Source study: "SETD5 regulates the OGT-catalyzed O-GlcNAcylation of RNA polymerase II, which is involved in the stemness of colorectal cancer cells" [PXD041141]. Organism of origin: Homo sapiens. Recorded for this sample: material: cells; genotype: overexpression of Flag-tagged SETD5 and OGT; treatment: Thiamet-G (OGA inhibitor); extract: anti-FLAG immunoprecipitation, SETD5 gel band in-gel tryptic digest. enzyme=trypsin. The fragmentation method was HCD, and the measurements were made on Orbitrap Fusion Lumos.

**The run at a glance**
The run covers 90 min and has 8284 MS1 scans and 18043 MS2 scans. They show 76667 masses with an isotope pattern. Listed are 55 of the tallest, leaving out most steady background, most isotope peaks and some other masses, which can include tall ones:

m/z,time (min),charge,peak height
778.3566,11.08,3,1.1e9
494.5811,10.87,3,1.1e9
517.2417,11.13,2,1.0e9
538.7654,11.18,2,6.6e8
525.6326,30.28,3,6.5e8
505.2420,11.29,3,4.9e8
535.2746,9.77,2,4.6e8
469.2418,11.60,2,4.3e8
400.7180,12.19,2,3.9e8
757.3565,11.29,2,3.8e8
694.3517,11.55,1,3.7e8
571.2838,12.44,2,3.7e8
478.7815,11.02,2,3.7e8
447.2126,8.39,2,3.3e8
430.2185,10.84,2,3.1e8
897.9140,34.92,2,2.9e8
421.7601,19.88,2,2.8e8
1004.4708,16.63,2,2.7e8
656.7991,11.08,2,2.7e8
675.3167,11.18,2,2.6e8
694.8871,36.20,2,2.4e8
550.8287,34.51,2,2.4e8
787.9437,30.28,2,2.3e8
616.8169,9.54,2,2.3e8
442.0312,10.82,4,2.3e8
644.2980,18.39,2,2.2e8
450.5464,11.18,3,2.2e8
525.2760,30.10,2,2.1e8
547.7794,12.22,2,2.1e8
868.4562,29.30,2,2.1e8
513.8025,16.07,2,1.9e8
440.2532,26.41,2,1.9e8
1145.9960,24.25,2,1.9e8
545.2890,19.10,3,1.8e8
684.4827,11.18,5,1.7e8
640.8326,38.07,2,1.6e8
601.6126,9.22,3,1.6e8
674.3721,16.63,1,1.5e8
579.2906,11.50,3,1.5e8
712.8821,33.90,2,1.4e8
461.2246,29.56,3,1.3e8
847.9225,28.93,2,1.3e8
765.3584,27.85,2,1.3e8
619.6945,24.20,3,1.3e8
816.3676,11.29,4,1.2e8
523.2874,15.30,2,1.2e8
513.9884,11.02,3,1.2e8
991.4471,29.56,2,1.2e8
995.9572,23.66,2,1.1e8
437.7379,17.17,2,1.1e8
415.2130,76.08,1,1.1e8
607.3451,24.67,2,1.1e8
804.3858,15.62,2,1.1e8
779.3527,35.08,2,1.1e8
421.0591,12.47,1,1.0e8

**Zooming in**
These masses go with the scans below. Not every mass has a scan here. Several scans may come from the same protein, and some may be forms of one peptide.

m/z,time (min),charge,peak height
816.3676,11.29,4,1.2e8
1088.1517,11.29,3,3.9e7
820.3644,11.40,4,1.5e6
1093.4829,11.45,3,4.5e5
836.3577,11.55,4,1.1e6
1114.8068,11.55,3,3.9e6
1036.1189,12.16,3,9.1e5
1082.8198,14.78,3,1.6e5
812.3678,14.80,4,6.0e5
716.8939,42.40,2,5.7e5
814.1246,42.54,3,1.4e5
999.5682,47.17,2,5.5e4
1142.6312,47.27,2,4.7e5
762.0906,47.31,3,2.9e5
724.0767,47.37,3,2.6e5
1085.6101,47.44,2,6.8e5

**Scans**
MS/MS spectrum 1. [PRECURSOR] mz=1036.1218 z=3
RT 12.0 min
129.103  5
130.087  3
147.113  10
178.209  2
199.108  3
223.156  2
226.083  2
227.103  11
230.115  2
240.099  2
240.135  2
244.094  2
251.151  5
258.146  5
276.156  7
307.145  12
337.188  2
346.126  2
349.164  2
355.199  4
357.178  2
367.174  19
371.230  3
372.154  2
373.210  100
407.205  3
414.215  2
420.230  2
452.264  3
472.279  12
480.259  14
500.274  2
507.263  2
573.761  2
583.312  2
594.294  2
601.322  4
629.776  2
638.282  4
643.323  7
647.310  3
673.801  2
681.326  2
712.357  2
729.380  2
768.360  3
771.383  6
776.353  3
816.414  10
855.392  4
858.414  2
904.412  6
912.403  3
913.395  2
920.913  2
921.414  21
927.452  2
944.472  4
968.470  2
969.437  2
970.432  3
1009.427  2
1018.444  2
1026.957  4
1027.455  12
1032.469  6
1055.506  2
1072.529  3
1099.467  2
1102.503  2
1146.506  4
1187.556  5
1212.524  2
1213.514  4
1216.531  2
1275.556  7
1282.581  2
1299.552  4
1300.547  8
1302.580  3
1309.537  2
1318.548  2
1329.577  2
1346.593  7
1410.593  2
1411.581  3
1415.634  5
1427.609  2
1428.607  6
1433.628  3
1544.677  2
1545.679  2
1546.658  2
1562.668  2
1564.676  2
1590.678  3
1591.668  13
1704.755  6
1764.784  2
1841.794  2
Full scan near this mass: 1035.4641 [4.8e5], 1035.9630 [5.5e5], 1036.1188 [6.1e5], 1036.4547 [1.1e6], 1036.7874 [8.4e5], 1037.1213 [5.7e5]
Explained peaks: y1 147.113 | y2 276.156 | y3 373.210 | y4 472.279 | y5 601.322 | y6 729.380 | y7 816.414 | y8 944.472 | y9 1072.529 | y10 1187.556 | y12 1415.634 | y13 1544.677 | b2 258.146 | b3 371.230 | b4 500.274 | b5 647.310 | b6 776.353 | b7 904.412 | b8 1032.469 | b9 1146.506 | b9++ 573.761 | b10 1275.556 | b10++ 638.282 | b11 1346.593 | b11++ 673.801 | b12 1433.628 | b13 1562.668 | y1-H2O 129.103 | y1-NH3 130.087 | y3-H2O 355.199 | y5-H2O 583.312 | y6-NH3 712.357 | y8-NH3 927.452 | y9-NH3 1055.506 | b2-H2O 240.135 | b8-CH4SO 968.470 | b11-NH3 1329.577 | b22-NH3++ 1309.537 | int(PE-CO) 199.108 | int(NE-H2O) 226.083 | int(PE) 227.103 | int(NE) 244.094 | int(SEE) 346.126 | int(QEV) 357.178 | int(QNE) 372.154 | y13 13C 1545.679
Peptide matches:
1) KELEM(ox)EQQNEASEENNDQQSQEVPEK - confident
Protein: Histone-lysine N-methyltransferase SETD5 (SETD5, Q9C0A6)

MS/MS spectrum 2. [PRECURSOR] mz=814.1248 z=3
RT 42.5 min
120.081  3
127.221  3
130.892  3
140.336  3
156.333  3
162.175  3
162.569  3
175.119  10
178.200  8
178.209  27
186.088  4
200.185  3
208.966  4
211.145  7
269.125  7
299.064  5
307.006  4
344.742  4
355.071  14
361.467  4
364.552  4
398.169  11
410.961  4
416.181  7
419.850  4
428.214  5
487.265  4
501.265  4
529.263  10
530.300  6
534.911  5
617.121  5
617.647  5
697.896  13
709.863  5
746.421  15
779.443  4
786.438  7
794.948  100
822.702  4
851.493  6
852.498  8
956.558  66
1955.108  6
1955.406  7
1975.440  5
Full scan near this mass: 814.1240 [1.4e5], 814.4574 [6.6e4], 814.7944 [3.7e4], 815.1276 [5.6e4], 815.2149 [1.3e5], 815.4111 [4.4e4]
Explained peaks: y1 175.119 | y13++ 697.896 | y14++ 746.421 | y15++ 794.948 | y16++ 851.493 | y18++ 956.558 | b2 186.088 | b4 416.181 | b5 529.263 | b8 852.498 | y15-NH3++ 786.438 | b3-H2O 269.125 | b4-H2O 398.169 | int(LP) 211.145
Peptide matches:
1) NATELPLLPPPPSLPTIGAETRR - fairly confident
Protein: Histone-lysine N-methyltransferase SETD5 (SETD5, Q9C0A6)

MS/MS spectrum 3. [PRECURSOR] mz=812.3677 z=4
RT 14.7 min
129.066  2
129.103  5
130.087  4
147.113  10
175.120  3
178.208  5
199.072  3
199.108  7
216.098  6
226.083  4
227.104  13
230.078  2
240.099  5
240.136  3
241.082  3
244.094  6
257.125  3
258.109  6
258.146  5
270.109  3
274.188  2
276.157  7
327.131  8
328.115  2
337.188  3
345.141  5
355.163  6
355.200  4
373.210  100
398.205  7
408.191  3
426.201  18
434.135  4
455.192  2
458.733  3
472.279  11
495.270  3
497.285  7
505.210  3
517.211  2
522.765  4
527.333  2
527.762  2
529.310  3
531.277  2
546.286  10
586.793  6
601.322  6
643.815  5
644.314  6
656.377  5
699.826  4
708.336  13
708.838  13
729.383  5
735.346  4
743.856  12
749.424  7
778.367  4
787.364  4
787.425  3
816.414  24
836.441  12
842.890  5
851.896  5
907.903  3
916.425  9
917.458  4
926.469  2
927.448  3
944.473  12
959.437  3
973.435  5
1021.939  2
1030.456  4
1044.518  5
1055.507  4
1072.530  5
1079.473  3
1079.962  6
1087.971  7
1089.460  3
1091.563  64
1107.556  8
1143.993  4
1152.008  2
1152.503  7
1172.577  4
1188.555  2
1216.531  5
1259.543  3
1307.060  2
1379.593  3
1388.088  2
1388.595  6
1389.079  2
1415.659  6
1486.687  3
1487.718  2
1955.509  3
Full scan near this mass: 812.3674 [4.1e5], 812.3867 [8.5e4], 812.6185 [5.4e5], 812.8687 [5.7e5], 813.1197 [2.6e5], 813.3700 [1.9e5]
Against scan 1, this peptide measures about 140.10 Da heavier. Recurring here: scan 1's y2, y3, y4, y5, y6, y7, y8 and y9. Moved by the same mass, divided by the ion's charge: that scan's b5 to 787.425 (b6 here), b7 to 1044.518 (b8 here), b8 to 1172.577 (b9 here), b9++ to 643.815 (b10++ here), b10 to 1415.659 (b11 here).
Explained peaks: y1 147.113 | y2 276.157 | y3 373.210 | y4 472.279 | y5 601.322 | y6 729.383 | y7 816.414 | y8 944.473 | y9 1072.530 | b4 527.333 | b5 656.377 | b6 787.425 | b7++ 458.733 | b8 1044.518 | b8++ 522.765 | b9 1172.577 | b9++ 586.793 | b10++ 643.815 | b11 1415.659 | b11++ 708.336 | b12 1486.687 | b12++ 743.856 | b13++ 787.364 | b14++ 851.896 | b15++ 916.425 | b16++ 973.435 | b17++ 1030.456 | b18++ 1087.971 | b19++ 1152.008 | b21++ 1259.543 | b23++ 1388.088 | y1-H2O 129.103 | y1-NH3 130.087 | y2-H2O 258.146 | y3-H2O 355.200 | y8-H2O 926.469 | y8-NH3 927.448 | y9-NH3 1055.507 | y9-H2O++ 527.762 | b11-NH3++ 699.826 | b12-NH3++ 735.346 | b13-H2O++ 778.367 | b14-H2O++ 842.890 | b15-NH3++ 907.903 | b17-NH3++ 1021.939 | b23-NH3++ 1379.593 | int(PE-CO) 199.108 | int(QS) 216.098 | int(NE-H2O) 226.083 | int(PE) 227.104 | int(ND) 230.078 | int(EQ-H2O) 240.099 | int(NE) 244.094 | int(QQ) 257.125 | int(EQ) 258.109 | int(SQE-H2O) 327.131 | int(SQE) 345.141 | int(MEQQ) 517.211 | b10++ 13C 644.314 | b11++ 13C 708.838 | b23++ 13C 1388.595
Peptide matches:
1) RKELEMEQQNEASEENNDQQSQEVPEK - confident
Protein: Histone-lysine N-methyltransferase SETD5 (SETD5, Q9C0A6)

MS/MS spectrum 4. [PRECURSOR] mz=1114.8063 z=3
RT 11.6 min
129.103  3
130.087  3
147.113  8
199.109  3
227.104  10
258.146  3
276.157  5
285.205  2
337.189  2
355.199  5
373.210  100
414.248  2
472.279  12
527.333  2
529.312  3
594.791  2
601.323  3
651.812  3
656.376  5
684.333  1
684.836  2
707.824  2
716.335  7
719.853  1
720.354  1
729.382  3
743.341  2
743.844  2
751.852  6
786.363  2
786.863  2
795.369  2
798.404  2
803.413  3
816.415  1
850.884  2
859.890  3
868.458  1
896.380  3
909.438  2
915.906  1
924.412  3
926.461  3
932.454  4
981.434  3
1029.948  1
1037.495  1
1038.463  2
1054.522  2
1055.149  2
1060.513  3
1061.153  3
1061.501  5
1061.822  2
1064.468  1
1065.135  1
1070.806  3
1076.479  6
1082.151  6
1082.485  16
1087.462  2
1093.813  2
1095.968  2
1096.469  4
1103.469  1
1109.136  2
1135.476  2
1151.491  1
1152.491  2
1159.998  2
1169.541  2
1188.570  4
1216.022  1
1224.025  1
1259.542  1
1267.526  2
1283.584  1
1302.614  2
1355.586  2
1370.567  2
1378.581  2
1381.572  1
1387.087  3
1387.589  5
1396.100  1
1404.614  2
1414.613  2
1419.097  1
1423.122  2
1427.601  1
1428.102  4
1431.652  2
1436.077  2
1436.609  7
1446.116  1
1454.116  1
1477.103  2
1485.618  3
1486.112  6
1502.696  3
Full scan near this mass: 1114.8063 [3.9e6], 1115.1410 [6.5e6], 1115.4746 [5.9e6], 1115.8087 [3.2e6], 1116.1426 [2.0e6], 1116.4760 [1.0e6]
Compared with scan 3, this peptide measures about 95.96 Da heavier. The peaks in common include scan 3's b4, b5, y1, y2, y3, y4, y5 and y6. Moved by the same mass, divided by the ion's charge: scan 3's b23++ to 1436.077.
Explained peaks: y1 147.113 | y2 276.157 | y3 373.210 | y4 472.279 | y5 601.323 | y6 729.382 | y7 896.380 | y9 1152.491 | y10 1267.526 | y11 1381.572 | b2 285.205 | b3 414.248 | b4 527.333 | b5 656.376 | b6 803.413 | b7 932.454 | b8 1060.513 | b9 1188.570 | b9++ 594.791 | b10 1302.614 | b10++ 651.812 | b11 1431.652 | b11++ 716.335 | b12 1502.696 | b12++ 751.852 | b13++ 795.369 | b14++ 859.890 | b15++ 924.412 | b16++ 981.434 | b17++ 1038.463 | b18++ 1095.968 | b19++ 1159.998 | b20++ 1224.025 | b23++ 1436.077 | b24++ 1485.618 | y1-H2O 129.103 | y1-NH3 130.087 | y2-H2O 258.146 | y3-H2O 355.199 | y7-H3PO4 798.404 | y8-H3PO4 926.461 | y9-H3PO4 1054.522 | y9-NH3 1135.476 | y10-H3PO4 1169.541 | y11-H3PO4 1283.584 | b7-CH4SO 868.458 | b11-NH3++ 707.824 | b12-NH3++ 743.341 | b13-H2O++ 786.363 | b13-NH3++ 786.863 | b14-H2O++ 850.884 | b15-NH3++ 915.906 | b17-NH3++ 1029.948 | b18-NH3++ 1087.462 | b19-NH3++ 1151.491 | b23-H3PO4++ 1387.087 | b24-NH3++ 1477.103 | parent-H3PO4+++ 1082.151 | parent-NH3+++ 1109.136 | int(PE-CO) 199.109 | int(PE) 227.104 | b12-NH3++ 13C 743.844 | parent-H3PO4+++ 13C 1082.485 | b18++ 13C 1096.469 | b23-H3PO4++ 13C 1387.589 | b24++ 13C 1486.112
Peptide matches:
1) RKELEM(ox)EQQNEASEENNDQQS(ph)QEVPEK - confident
Protein: Histone-lysine N-methyltransferase SETD5 (SETD5, Q9C0A6)

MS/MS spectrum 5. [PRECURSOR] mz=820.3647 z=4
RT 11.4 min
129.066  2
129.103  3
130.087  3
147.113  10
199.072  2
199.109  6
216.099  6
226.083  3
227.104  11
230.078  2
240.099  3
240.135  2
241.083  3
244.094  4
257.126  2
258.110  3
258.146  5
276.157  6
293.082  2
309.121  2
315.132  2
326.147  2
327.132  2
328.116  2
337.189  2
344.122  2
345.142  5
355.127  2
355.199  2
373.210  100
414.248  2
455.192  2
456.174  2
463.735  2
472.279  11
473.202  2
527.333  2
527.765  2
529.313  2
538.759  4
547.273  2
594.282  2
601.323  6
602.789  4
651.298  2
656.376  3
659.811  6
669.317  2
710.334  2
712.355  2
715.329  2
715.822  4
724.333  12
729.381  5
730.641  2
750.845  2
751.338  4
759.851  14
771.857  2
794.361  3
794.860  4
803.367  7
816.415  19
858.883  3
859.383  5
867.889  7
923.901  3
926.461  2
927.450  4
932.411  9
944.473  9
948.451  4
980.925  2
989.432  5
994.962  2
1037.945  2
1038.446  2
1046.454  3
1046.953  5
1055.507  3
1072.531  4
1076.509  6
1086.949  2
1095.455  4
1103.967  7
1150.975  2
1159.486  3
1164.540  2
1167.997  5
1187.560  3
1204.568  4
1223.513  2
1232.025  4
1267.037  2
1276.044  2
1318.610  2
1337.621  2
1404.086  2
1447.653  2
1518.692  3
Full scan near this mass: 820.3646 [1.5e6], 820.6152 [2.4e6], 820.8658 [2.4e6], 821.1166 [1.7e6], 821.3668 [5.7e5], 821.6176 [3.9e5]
Against scan 3, this peptide measures about 31.99 Da heavier. Recurring here: that scan's y2, y3, y4, y5, y6, y7, y8 and y9. Moved by the same mass, divided by the ion's charge: scan 3's b8 to 1076.509, b8++ to 538.759, b9 to 1204.568, b9++ to 602.789, b10++ to 659.811.
Explained peaks: y1 147.113 | y2 276.157 | y3 373.210 | y4 472.279 | y5 601.323 | y6 729.381 | y7 816.415 | y8 944.473 | y9 1072.531 | y10 1187.560 | y10++ 594.282 | y17++ 980.925 | y18++ 1037.945 | b3 414.248 | b4 527.333 | b5 656.376 | b7 948.451 | b8 1076.509 | b8++ 538.759 | b9 1204.568 | b9++ 602.789 | b10 1318.610 | b10++ 659.811 | b11 1447.653 | b11++ 724.333 | b12 1518.692 | b12++ 759.851 | b13++ 803.367 | b14++ 867.889 | b15++ 932.411 | b16++ 989.432 | b17++ 1046.454 | b18++ 1103.967 | b19++ 1167.997 | b20++ 1232.025 | b23++ 1404.086 | y1-H2O 129.103 | y1-NH3 130.087 | y2-H2O 258.146 | y3-H2O 355.199 | y6-NH3 712.355 | y8-H2O 926.461 | y8-NH3 927.450 | y8-H2O++ 463.735 | y9-NH3 1055.507 | y9-H2O++ 527.765 | b11-H2O++ 715.329 | b11-NH3++ 715.822 | b12-H2O++ 750.845 | b12-NH3++ 751.338 | b13-H2O++ 794.361 | b13-NH3++ 794.860 | b14-H2O++ 858.883 | b14-NH3++ 859.383 | b15-NH3++ 923.901 | b18-NH3++ 1095.455 | b19-NH3++ 1159.486 | b20-NH3++ 1223.513 | b21-NH3++ 1267.037 | int(PE-CO) 199.109 | int(QS) 216.099 | int(NE-H2O) 226.083 | int(PE) 227.104 | int(ND) 230.078 | int(EQ-H2O) 240.099 | int(NE) 244.094 | int(QQ) 257.126 | int(EQ) 258.110 | int(EM(diox)) 293.082 | int(NEA) 315.132 | int(SQE-H2O) 327.132 | int(NND) 344.122 | int(SQE) 345.142 | int(QSQE) 473.202 | y18++ 13C 1038.446 | b17++ 13C 1046.953
Peptide matches:
1) RKELEM(diox)EQQNEASEENNDQQSQEVPEK - fairly confident
Protein: Histone-lysine N-methyltransferase SETD5 (SETD5, Q9C0A6)

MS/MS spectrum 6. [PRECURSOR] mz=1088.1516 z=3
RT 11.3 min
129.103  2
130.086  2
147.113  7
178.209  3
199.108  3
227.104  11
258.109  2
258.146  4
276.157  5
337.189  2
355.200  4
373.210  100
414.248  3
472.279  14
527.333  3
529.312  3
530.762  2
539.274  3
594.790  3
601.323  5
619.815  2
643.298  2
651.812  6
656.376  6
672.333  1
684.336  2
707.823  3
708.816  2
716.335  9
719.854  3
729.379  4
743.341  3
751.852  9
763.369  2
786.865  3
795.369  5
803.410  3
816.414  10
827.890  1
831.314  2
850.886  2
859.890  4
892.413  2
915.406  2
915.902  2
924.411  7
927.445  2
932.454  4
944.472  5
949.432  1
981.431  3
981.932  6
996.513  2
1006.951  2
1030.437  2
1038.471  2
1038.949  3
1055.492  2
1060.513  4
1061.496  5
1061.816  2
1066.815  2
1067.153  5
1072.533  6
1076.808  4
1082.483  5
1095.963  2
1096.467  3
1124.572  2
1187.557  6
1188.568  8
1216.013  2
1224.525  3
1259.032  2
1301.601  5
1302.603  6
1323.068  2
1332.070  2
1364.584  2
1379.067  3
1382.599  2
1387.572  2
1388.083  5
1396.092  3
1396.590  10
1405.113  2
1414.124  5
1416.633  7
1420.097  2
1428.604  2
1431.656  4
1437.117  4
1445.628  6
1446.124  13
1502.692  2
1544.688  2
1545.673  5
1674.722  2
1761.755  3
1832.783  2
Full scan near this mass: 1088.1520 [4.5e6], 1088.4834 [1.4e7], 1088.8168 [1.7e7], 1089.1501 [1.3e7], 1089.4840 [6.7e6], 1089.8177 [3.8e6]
Relative to scan 3, this peptide measures about 15.99 Da heavier. The peaks in common include scan 3's y2, y3, y4, y5, y6, y7, y8 and y9. Shifted by that mass, divided by the ion's charge: scan 3's b6 to 803.410, b8 to 1060.513, b8++ to 530.762, b9 to 1188.568, b9++ to 594.790.
Explained peaks: y1 147.113 | y2 276.157 | y3 373.210 | y4 472.279 | y5 601.323 | y6 729.379 | y7 816.414 | y8 944.472 | y9 1072.533 | y10 1187.557 | y11 1301.601 | y13 1544.688 | b3 414.248 | b4 527.333 | b5 656.376 | b6 803.410 | b7 932.454 | b8 1060.513 | b8++ 530.762 | b9 1188.568 | b9++ 594.790 | b10++ 651.812 | b11 1431.656 | b11++ 716.335 | b12 1502.692 | b12++ 751.852 | b13++ 795.369 | b14++ 859.890 | b15++ 924.411 | b16++ 981.431 | b18++ 1095.963 | b23++ 1396.092 | b24++ 1445.628 | y1-H2O 129.103 | y1-NH3 130.086 | y2-H2O 258.146 | y3-H2O 355.200 | y8-NH3 927.445 | b8-CH4SO 996.513 | b9-CH4SO 1124.572 | b10-NH3++ 643.298 | b11-NH3++ 707.823 | b12-NH3++ 743.341 | b14-H2O++ 850.886 | b15-H2O++ 915.406 | b15-NH3++ 915.902 | b21-NH3++ 1259.032 | b22-NH3++ 1323.068 | b23-NH3++ 1387.572 | b24-NH3++ 1437.117 | parent-NH3+++ 1082.483 | int(PE-CO) 199.108 | int(PE) 227.104 | int(EQ) 258.109 | b16++ 13C 981.932 | b18++ 13C 1096.467 | y11 13C 1302.603 | b23-NH3++ 13C 1388.083 | b24++ 13C 1446.124
Peptide matches:
1) RKELEM(ox)EQQNEASEENNDQQSQEVPEK - confident
Protein: Histone-lysine N-methyltransferase SETD5 (SETD5, Q9C0A6)

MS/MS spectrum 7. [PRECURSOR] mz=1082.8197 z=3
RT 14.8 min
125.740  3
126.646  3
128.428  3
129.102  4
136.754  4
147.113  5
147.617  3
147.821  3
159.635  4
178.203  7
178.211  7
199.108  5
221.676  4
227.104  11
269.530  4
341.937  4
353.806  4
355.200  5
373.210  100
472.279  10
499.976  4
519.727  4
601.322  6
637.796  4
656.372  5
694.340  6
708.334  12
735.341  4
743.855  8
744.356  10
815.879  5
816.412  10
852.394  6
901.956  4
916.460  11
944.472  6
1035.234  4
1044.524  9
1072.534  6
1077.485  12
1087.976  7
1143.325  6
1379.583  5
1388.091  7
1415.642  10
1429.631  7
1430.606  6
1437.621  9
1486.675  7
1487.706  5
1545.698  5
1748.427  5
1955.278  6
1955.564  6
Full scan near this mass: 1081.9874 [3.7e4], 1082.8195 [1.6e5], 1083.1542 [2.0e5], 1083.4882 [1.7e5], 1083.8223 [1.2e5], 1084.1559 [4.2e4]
Same neutral mass as scan 3, at another charge and at about the same time. Shared peaks include that scan's b23++, y1, y3, y4, y5, y7, y8 and y9.
Explained peaks: y1 147.113 | y3 373.210 | y4 472.279 | y5 601.322 | y7 816.412 | y8 944.472 | y9 1072.534 | y26++ 1545.698 | b5 656.372 | b7 916.460 | b8 1044.524 | b11 1415.642 | b11++ 708.334 | b12++ 743.855 | b18++ 1087.976 | b23++ 1388.091 | b24++ 1437.621 | y1-H2O 129.102 | y3-H2O 355.200 | b12-NH3++ 735.341 | b23-NH3++ 1379.583 | int(PE-CO) 199.108 | int(PE) 227.104 | b12++ 13C 744.356
Peptide matches:
1) RKELEMEQQNEASEENNDQQSQEVPEK - confident
Protein: Histone-lysine N-methyltransferase SETD5 (SETD5, Q9C0A6)

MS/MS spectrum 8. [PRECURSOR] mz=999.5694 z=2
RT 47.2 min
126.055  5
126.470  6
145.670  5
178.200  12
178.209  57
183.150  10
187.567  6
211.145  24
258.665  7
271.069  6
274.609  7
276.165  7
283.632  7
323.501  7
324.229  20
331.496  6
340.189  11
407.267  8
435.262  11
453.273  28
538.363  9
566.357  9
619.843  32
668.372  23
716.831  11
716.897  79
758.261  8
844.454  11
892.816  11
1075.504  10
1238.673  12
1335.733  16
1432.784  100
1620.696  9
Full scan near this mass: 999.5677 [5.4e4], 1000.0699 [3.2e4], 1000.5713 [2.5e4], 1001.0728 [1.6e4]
Explained peaks: y2 276.165 | y8 844.454 | y12 1238.673 | y12++ 619.843 | y13 1335.733 | y13++ 668.372 | y14 1432.784 | y14++ 716.897 | b3 340.189 | b4 453.273 | b5 566.357 | b4-H2O 435.262 | a5 538.363 | int(LP-CO) 183.150 | int(LP) 211.145 | int(LPL) 324.229
Peptide matches:
1) ELPLLPPPPSLPTIGAETR - fairly confident
Protein: Histone-lysine N-methyltransferase SETD5 (SETD5, Q9C0A6)

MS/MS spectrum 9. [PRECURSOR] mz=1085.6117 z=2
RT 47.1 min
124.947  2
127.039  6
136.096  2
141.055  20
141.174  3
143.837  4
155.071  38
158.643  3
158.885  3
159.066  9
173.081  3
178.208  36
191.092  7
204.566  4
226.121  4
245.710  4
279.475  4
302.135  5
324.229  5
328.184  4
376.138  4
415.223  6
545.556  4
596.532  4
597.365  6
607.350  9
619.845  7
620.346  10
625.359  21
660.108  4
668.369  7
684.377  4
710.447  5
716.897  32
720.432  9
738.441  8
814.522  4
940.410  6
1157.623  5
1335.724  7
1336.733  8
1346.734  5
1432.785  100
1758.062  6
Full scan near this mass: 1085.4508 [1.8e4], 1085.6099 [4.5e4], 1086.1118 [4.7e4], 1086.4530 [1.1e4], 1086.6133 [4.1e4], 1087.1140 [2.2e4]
Against scan 8, this peptide measures about 172.08 Da heavier. The peaks in common include scan 8's y12++, y13, y13++, y14 and y14++. Shifted by that mass: scan 8's b4 to 625.359 (b6 here), b5 to 738.441 (b7 here).
Explained peaks: y12++ 619.845 | y13 1335.724 | y13++ 668.369 | y14 1432.785 | y14++ 716.897 | b3 302.135 | b4 415.223 | b6 625.359 | b7 738.441 | b6-H2O 607.350 | b7-H2O 720.432 | a6 597.365 | a7 710.447 | int(LPL) 324.229 | y12++ 13C 620.346 | y13 13C 1336.733
Peptide matches:
1) ATELPLLPPPPSLPTIGAETR - fairly confident
Protein: Histone-lysine N-methyltransferase SETD5 (SETD5, Q9C0A6)

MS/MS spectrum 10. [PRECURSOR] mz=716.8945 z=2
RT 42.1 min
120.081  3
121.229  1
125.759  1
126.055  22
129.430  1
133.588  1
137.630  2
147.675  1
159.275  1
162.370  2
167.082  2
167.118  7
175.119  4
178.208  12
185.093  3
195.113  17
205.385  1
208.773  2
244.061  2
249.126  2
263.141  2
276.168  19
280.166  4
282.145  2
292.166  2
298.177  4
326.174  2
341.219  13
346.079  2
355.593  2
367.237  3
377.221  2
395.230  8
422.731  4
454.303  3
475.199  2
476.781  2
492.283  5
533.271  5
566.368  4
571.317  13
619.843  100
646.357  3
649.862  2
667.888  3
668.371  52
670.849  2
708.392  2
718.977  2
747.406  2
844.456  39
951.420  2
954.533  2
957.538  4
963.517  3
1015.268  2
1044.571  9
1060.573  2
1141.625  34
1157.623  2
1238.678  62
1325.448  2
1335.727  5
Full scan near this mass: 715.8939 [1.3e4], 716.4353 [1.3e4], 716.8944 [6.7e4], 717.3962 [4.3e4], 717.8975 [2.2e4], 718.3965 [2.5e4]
Compared with scan 8, the neutral mass is about 565.35 Da lighter. Recurring here: scan 8's y2, y8, y12, y12++, y13 and y13++.
Explained peaks: y1 175.119 | y2 276.168 | y5 533.271 | y6 646.357 | y7 747.406 | y8 844.456 | y8++ 422.731 | y10 1044.571 | y11 1141.625 | y11++ 571.317 | y12 1238.678 | y12++ 619.843 | y13 1335.727 | y13++ 668.371 | b2 195.113 | b3 292.166 | b10 957.538 | b12 1157.623 | a2 167.118 | int(PS-H2O) 167.082 | int(PS) 185.093 | int(PSL-H2O) 280.166 | int(PPS) 282.145 | int(PSL) 298.177 | int(PPSL) 395.230 | int(PPPSL) 492.283
Peptide matches:
1) PPPPSLPTIGAETR - confident
Protein: Histone-lysine N-methyltransferase SETD5 (SETD5, Q9C0A6)

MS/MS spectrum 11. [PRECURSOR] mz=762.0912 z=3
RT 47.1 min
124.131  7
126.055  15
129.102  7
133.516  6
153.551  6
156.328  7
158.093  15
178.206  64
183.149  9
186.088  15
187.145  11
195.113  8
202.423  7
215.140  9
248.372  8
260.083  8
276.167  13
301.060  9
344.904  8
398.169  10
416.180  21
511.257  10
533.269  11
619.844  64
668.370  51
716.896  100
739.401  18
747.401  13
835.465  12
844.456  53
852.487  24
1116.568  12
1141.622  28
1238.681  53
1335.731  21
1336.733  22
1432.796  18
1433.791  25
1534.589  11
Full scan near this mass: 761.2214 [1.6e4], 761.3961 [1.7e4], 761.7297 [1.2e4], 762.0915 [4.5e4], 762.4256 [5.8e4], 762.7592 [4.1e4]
Against scan 9, this peptide measures about 114.04 Da heavier. Recurring here: scan 9's y12++, y13, y13++, y14 and y14++. Shifted by that mass: that scan's b3 to 416.180 (b4 here), b6 to 739.401 (b7 here), b7 to 852.487 (b8 here).
Explained peaks: y2 276.167 | y5 533.269 | y7 747.401 | y8 844.456 | y11 1141.622 | y12 1238.681 | y12++ 619.844 | y13 1335.731 | y13++ 668.370 | y14 1432.796 | y14++ 716.896 | b2 186.088 | b4 416.180 | b7 739.401 | b8 852.487 | b4-H2O 398.169 | b5-H2O 511.257 | b8-NH3 835.465 | a2 158.093 | int(TI-CO) 187.145 | int(PP) 195.113 | int(TI) 215.140 | y13 13C 1336.733 | y14 13C 1433.791
Peptide matches:
1) NATELPLLPPPPSLPTIGAETR - confident
Protein: Histone-lysine N-methyltransferase SETD5 (SETD5, Q9C0A6)

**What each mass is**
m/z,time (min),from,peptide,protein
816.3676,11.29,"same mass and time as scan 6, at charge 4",RKELEM(ox)EQQNEASEENNDQQSQEVPEK,SETD5
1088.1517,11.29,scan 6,RKELEM(ox)EQQNEASEENNDQQSQEVPEK,SETD5
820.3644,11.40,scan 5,RKELEM(diox)EQQNEASEENNDQQSQEVPEK,SETD5
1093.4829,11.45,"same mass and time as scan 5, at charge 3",RKELEM(diox)EQQNEASEENNDQQSQEVPEK,SETD5
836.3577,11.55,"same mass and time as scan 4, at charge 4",RKELEM(ox)EQQNEASEENNDQQS(ph)QEVPEK,SETD5
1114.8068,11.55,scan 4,RKELEM(ox)EQQNEASEENNDQQS(ph)QEVPEK,SETD5
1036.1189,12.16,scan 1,KELEM(ox)EQQNEASEENNDQQSQEVPEK,SETD5
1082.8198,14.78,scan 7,RKELEMEQQNEASEENNDQQSQEVPEK,SETD5
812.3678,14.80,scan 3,RKELEMEQQNEASEENNDQQSQEVPEK,SETD5
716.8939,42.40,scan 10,PPPPSLPTIGAETR,SETD5
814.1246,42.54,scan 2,NATELPLLPPPPSLPTIGAETRR,SETD5
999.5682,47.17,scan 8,ELPLLPPPPSLPTIGAETR,SETD5
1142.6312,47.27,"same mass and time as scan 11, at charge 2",NATELPLLPPPPSLPTIGAETR,SETD5
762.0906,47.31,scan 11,NATELPLLPPPPSLPTIGAETR,SETD5
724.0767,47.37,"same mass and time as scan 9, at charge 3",ATELPLLPPPPSLPTIGAETR,SETD5
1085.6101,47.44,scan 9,ATELPLLPPPPSLPTIGAETR,SETD5

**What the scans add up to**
- Scans 1, 2, 3, 4, 5, 6, 7, 8, 9, 10 and 11: 7 peptides of Histone-lysine N-methyltransferase SETD5 (SETD5, Q9C0A6). These scans cover residues 419-441 and 446-472 of its 1442 residues.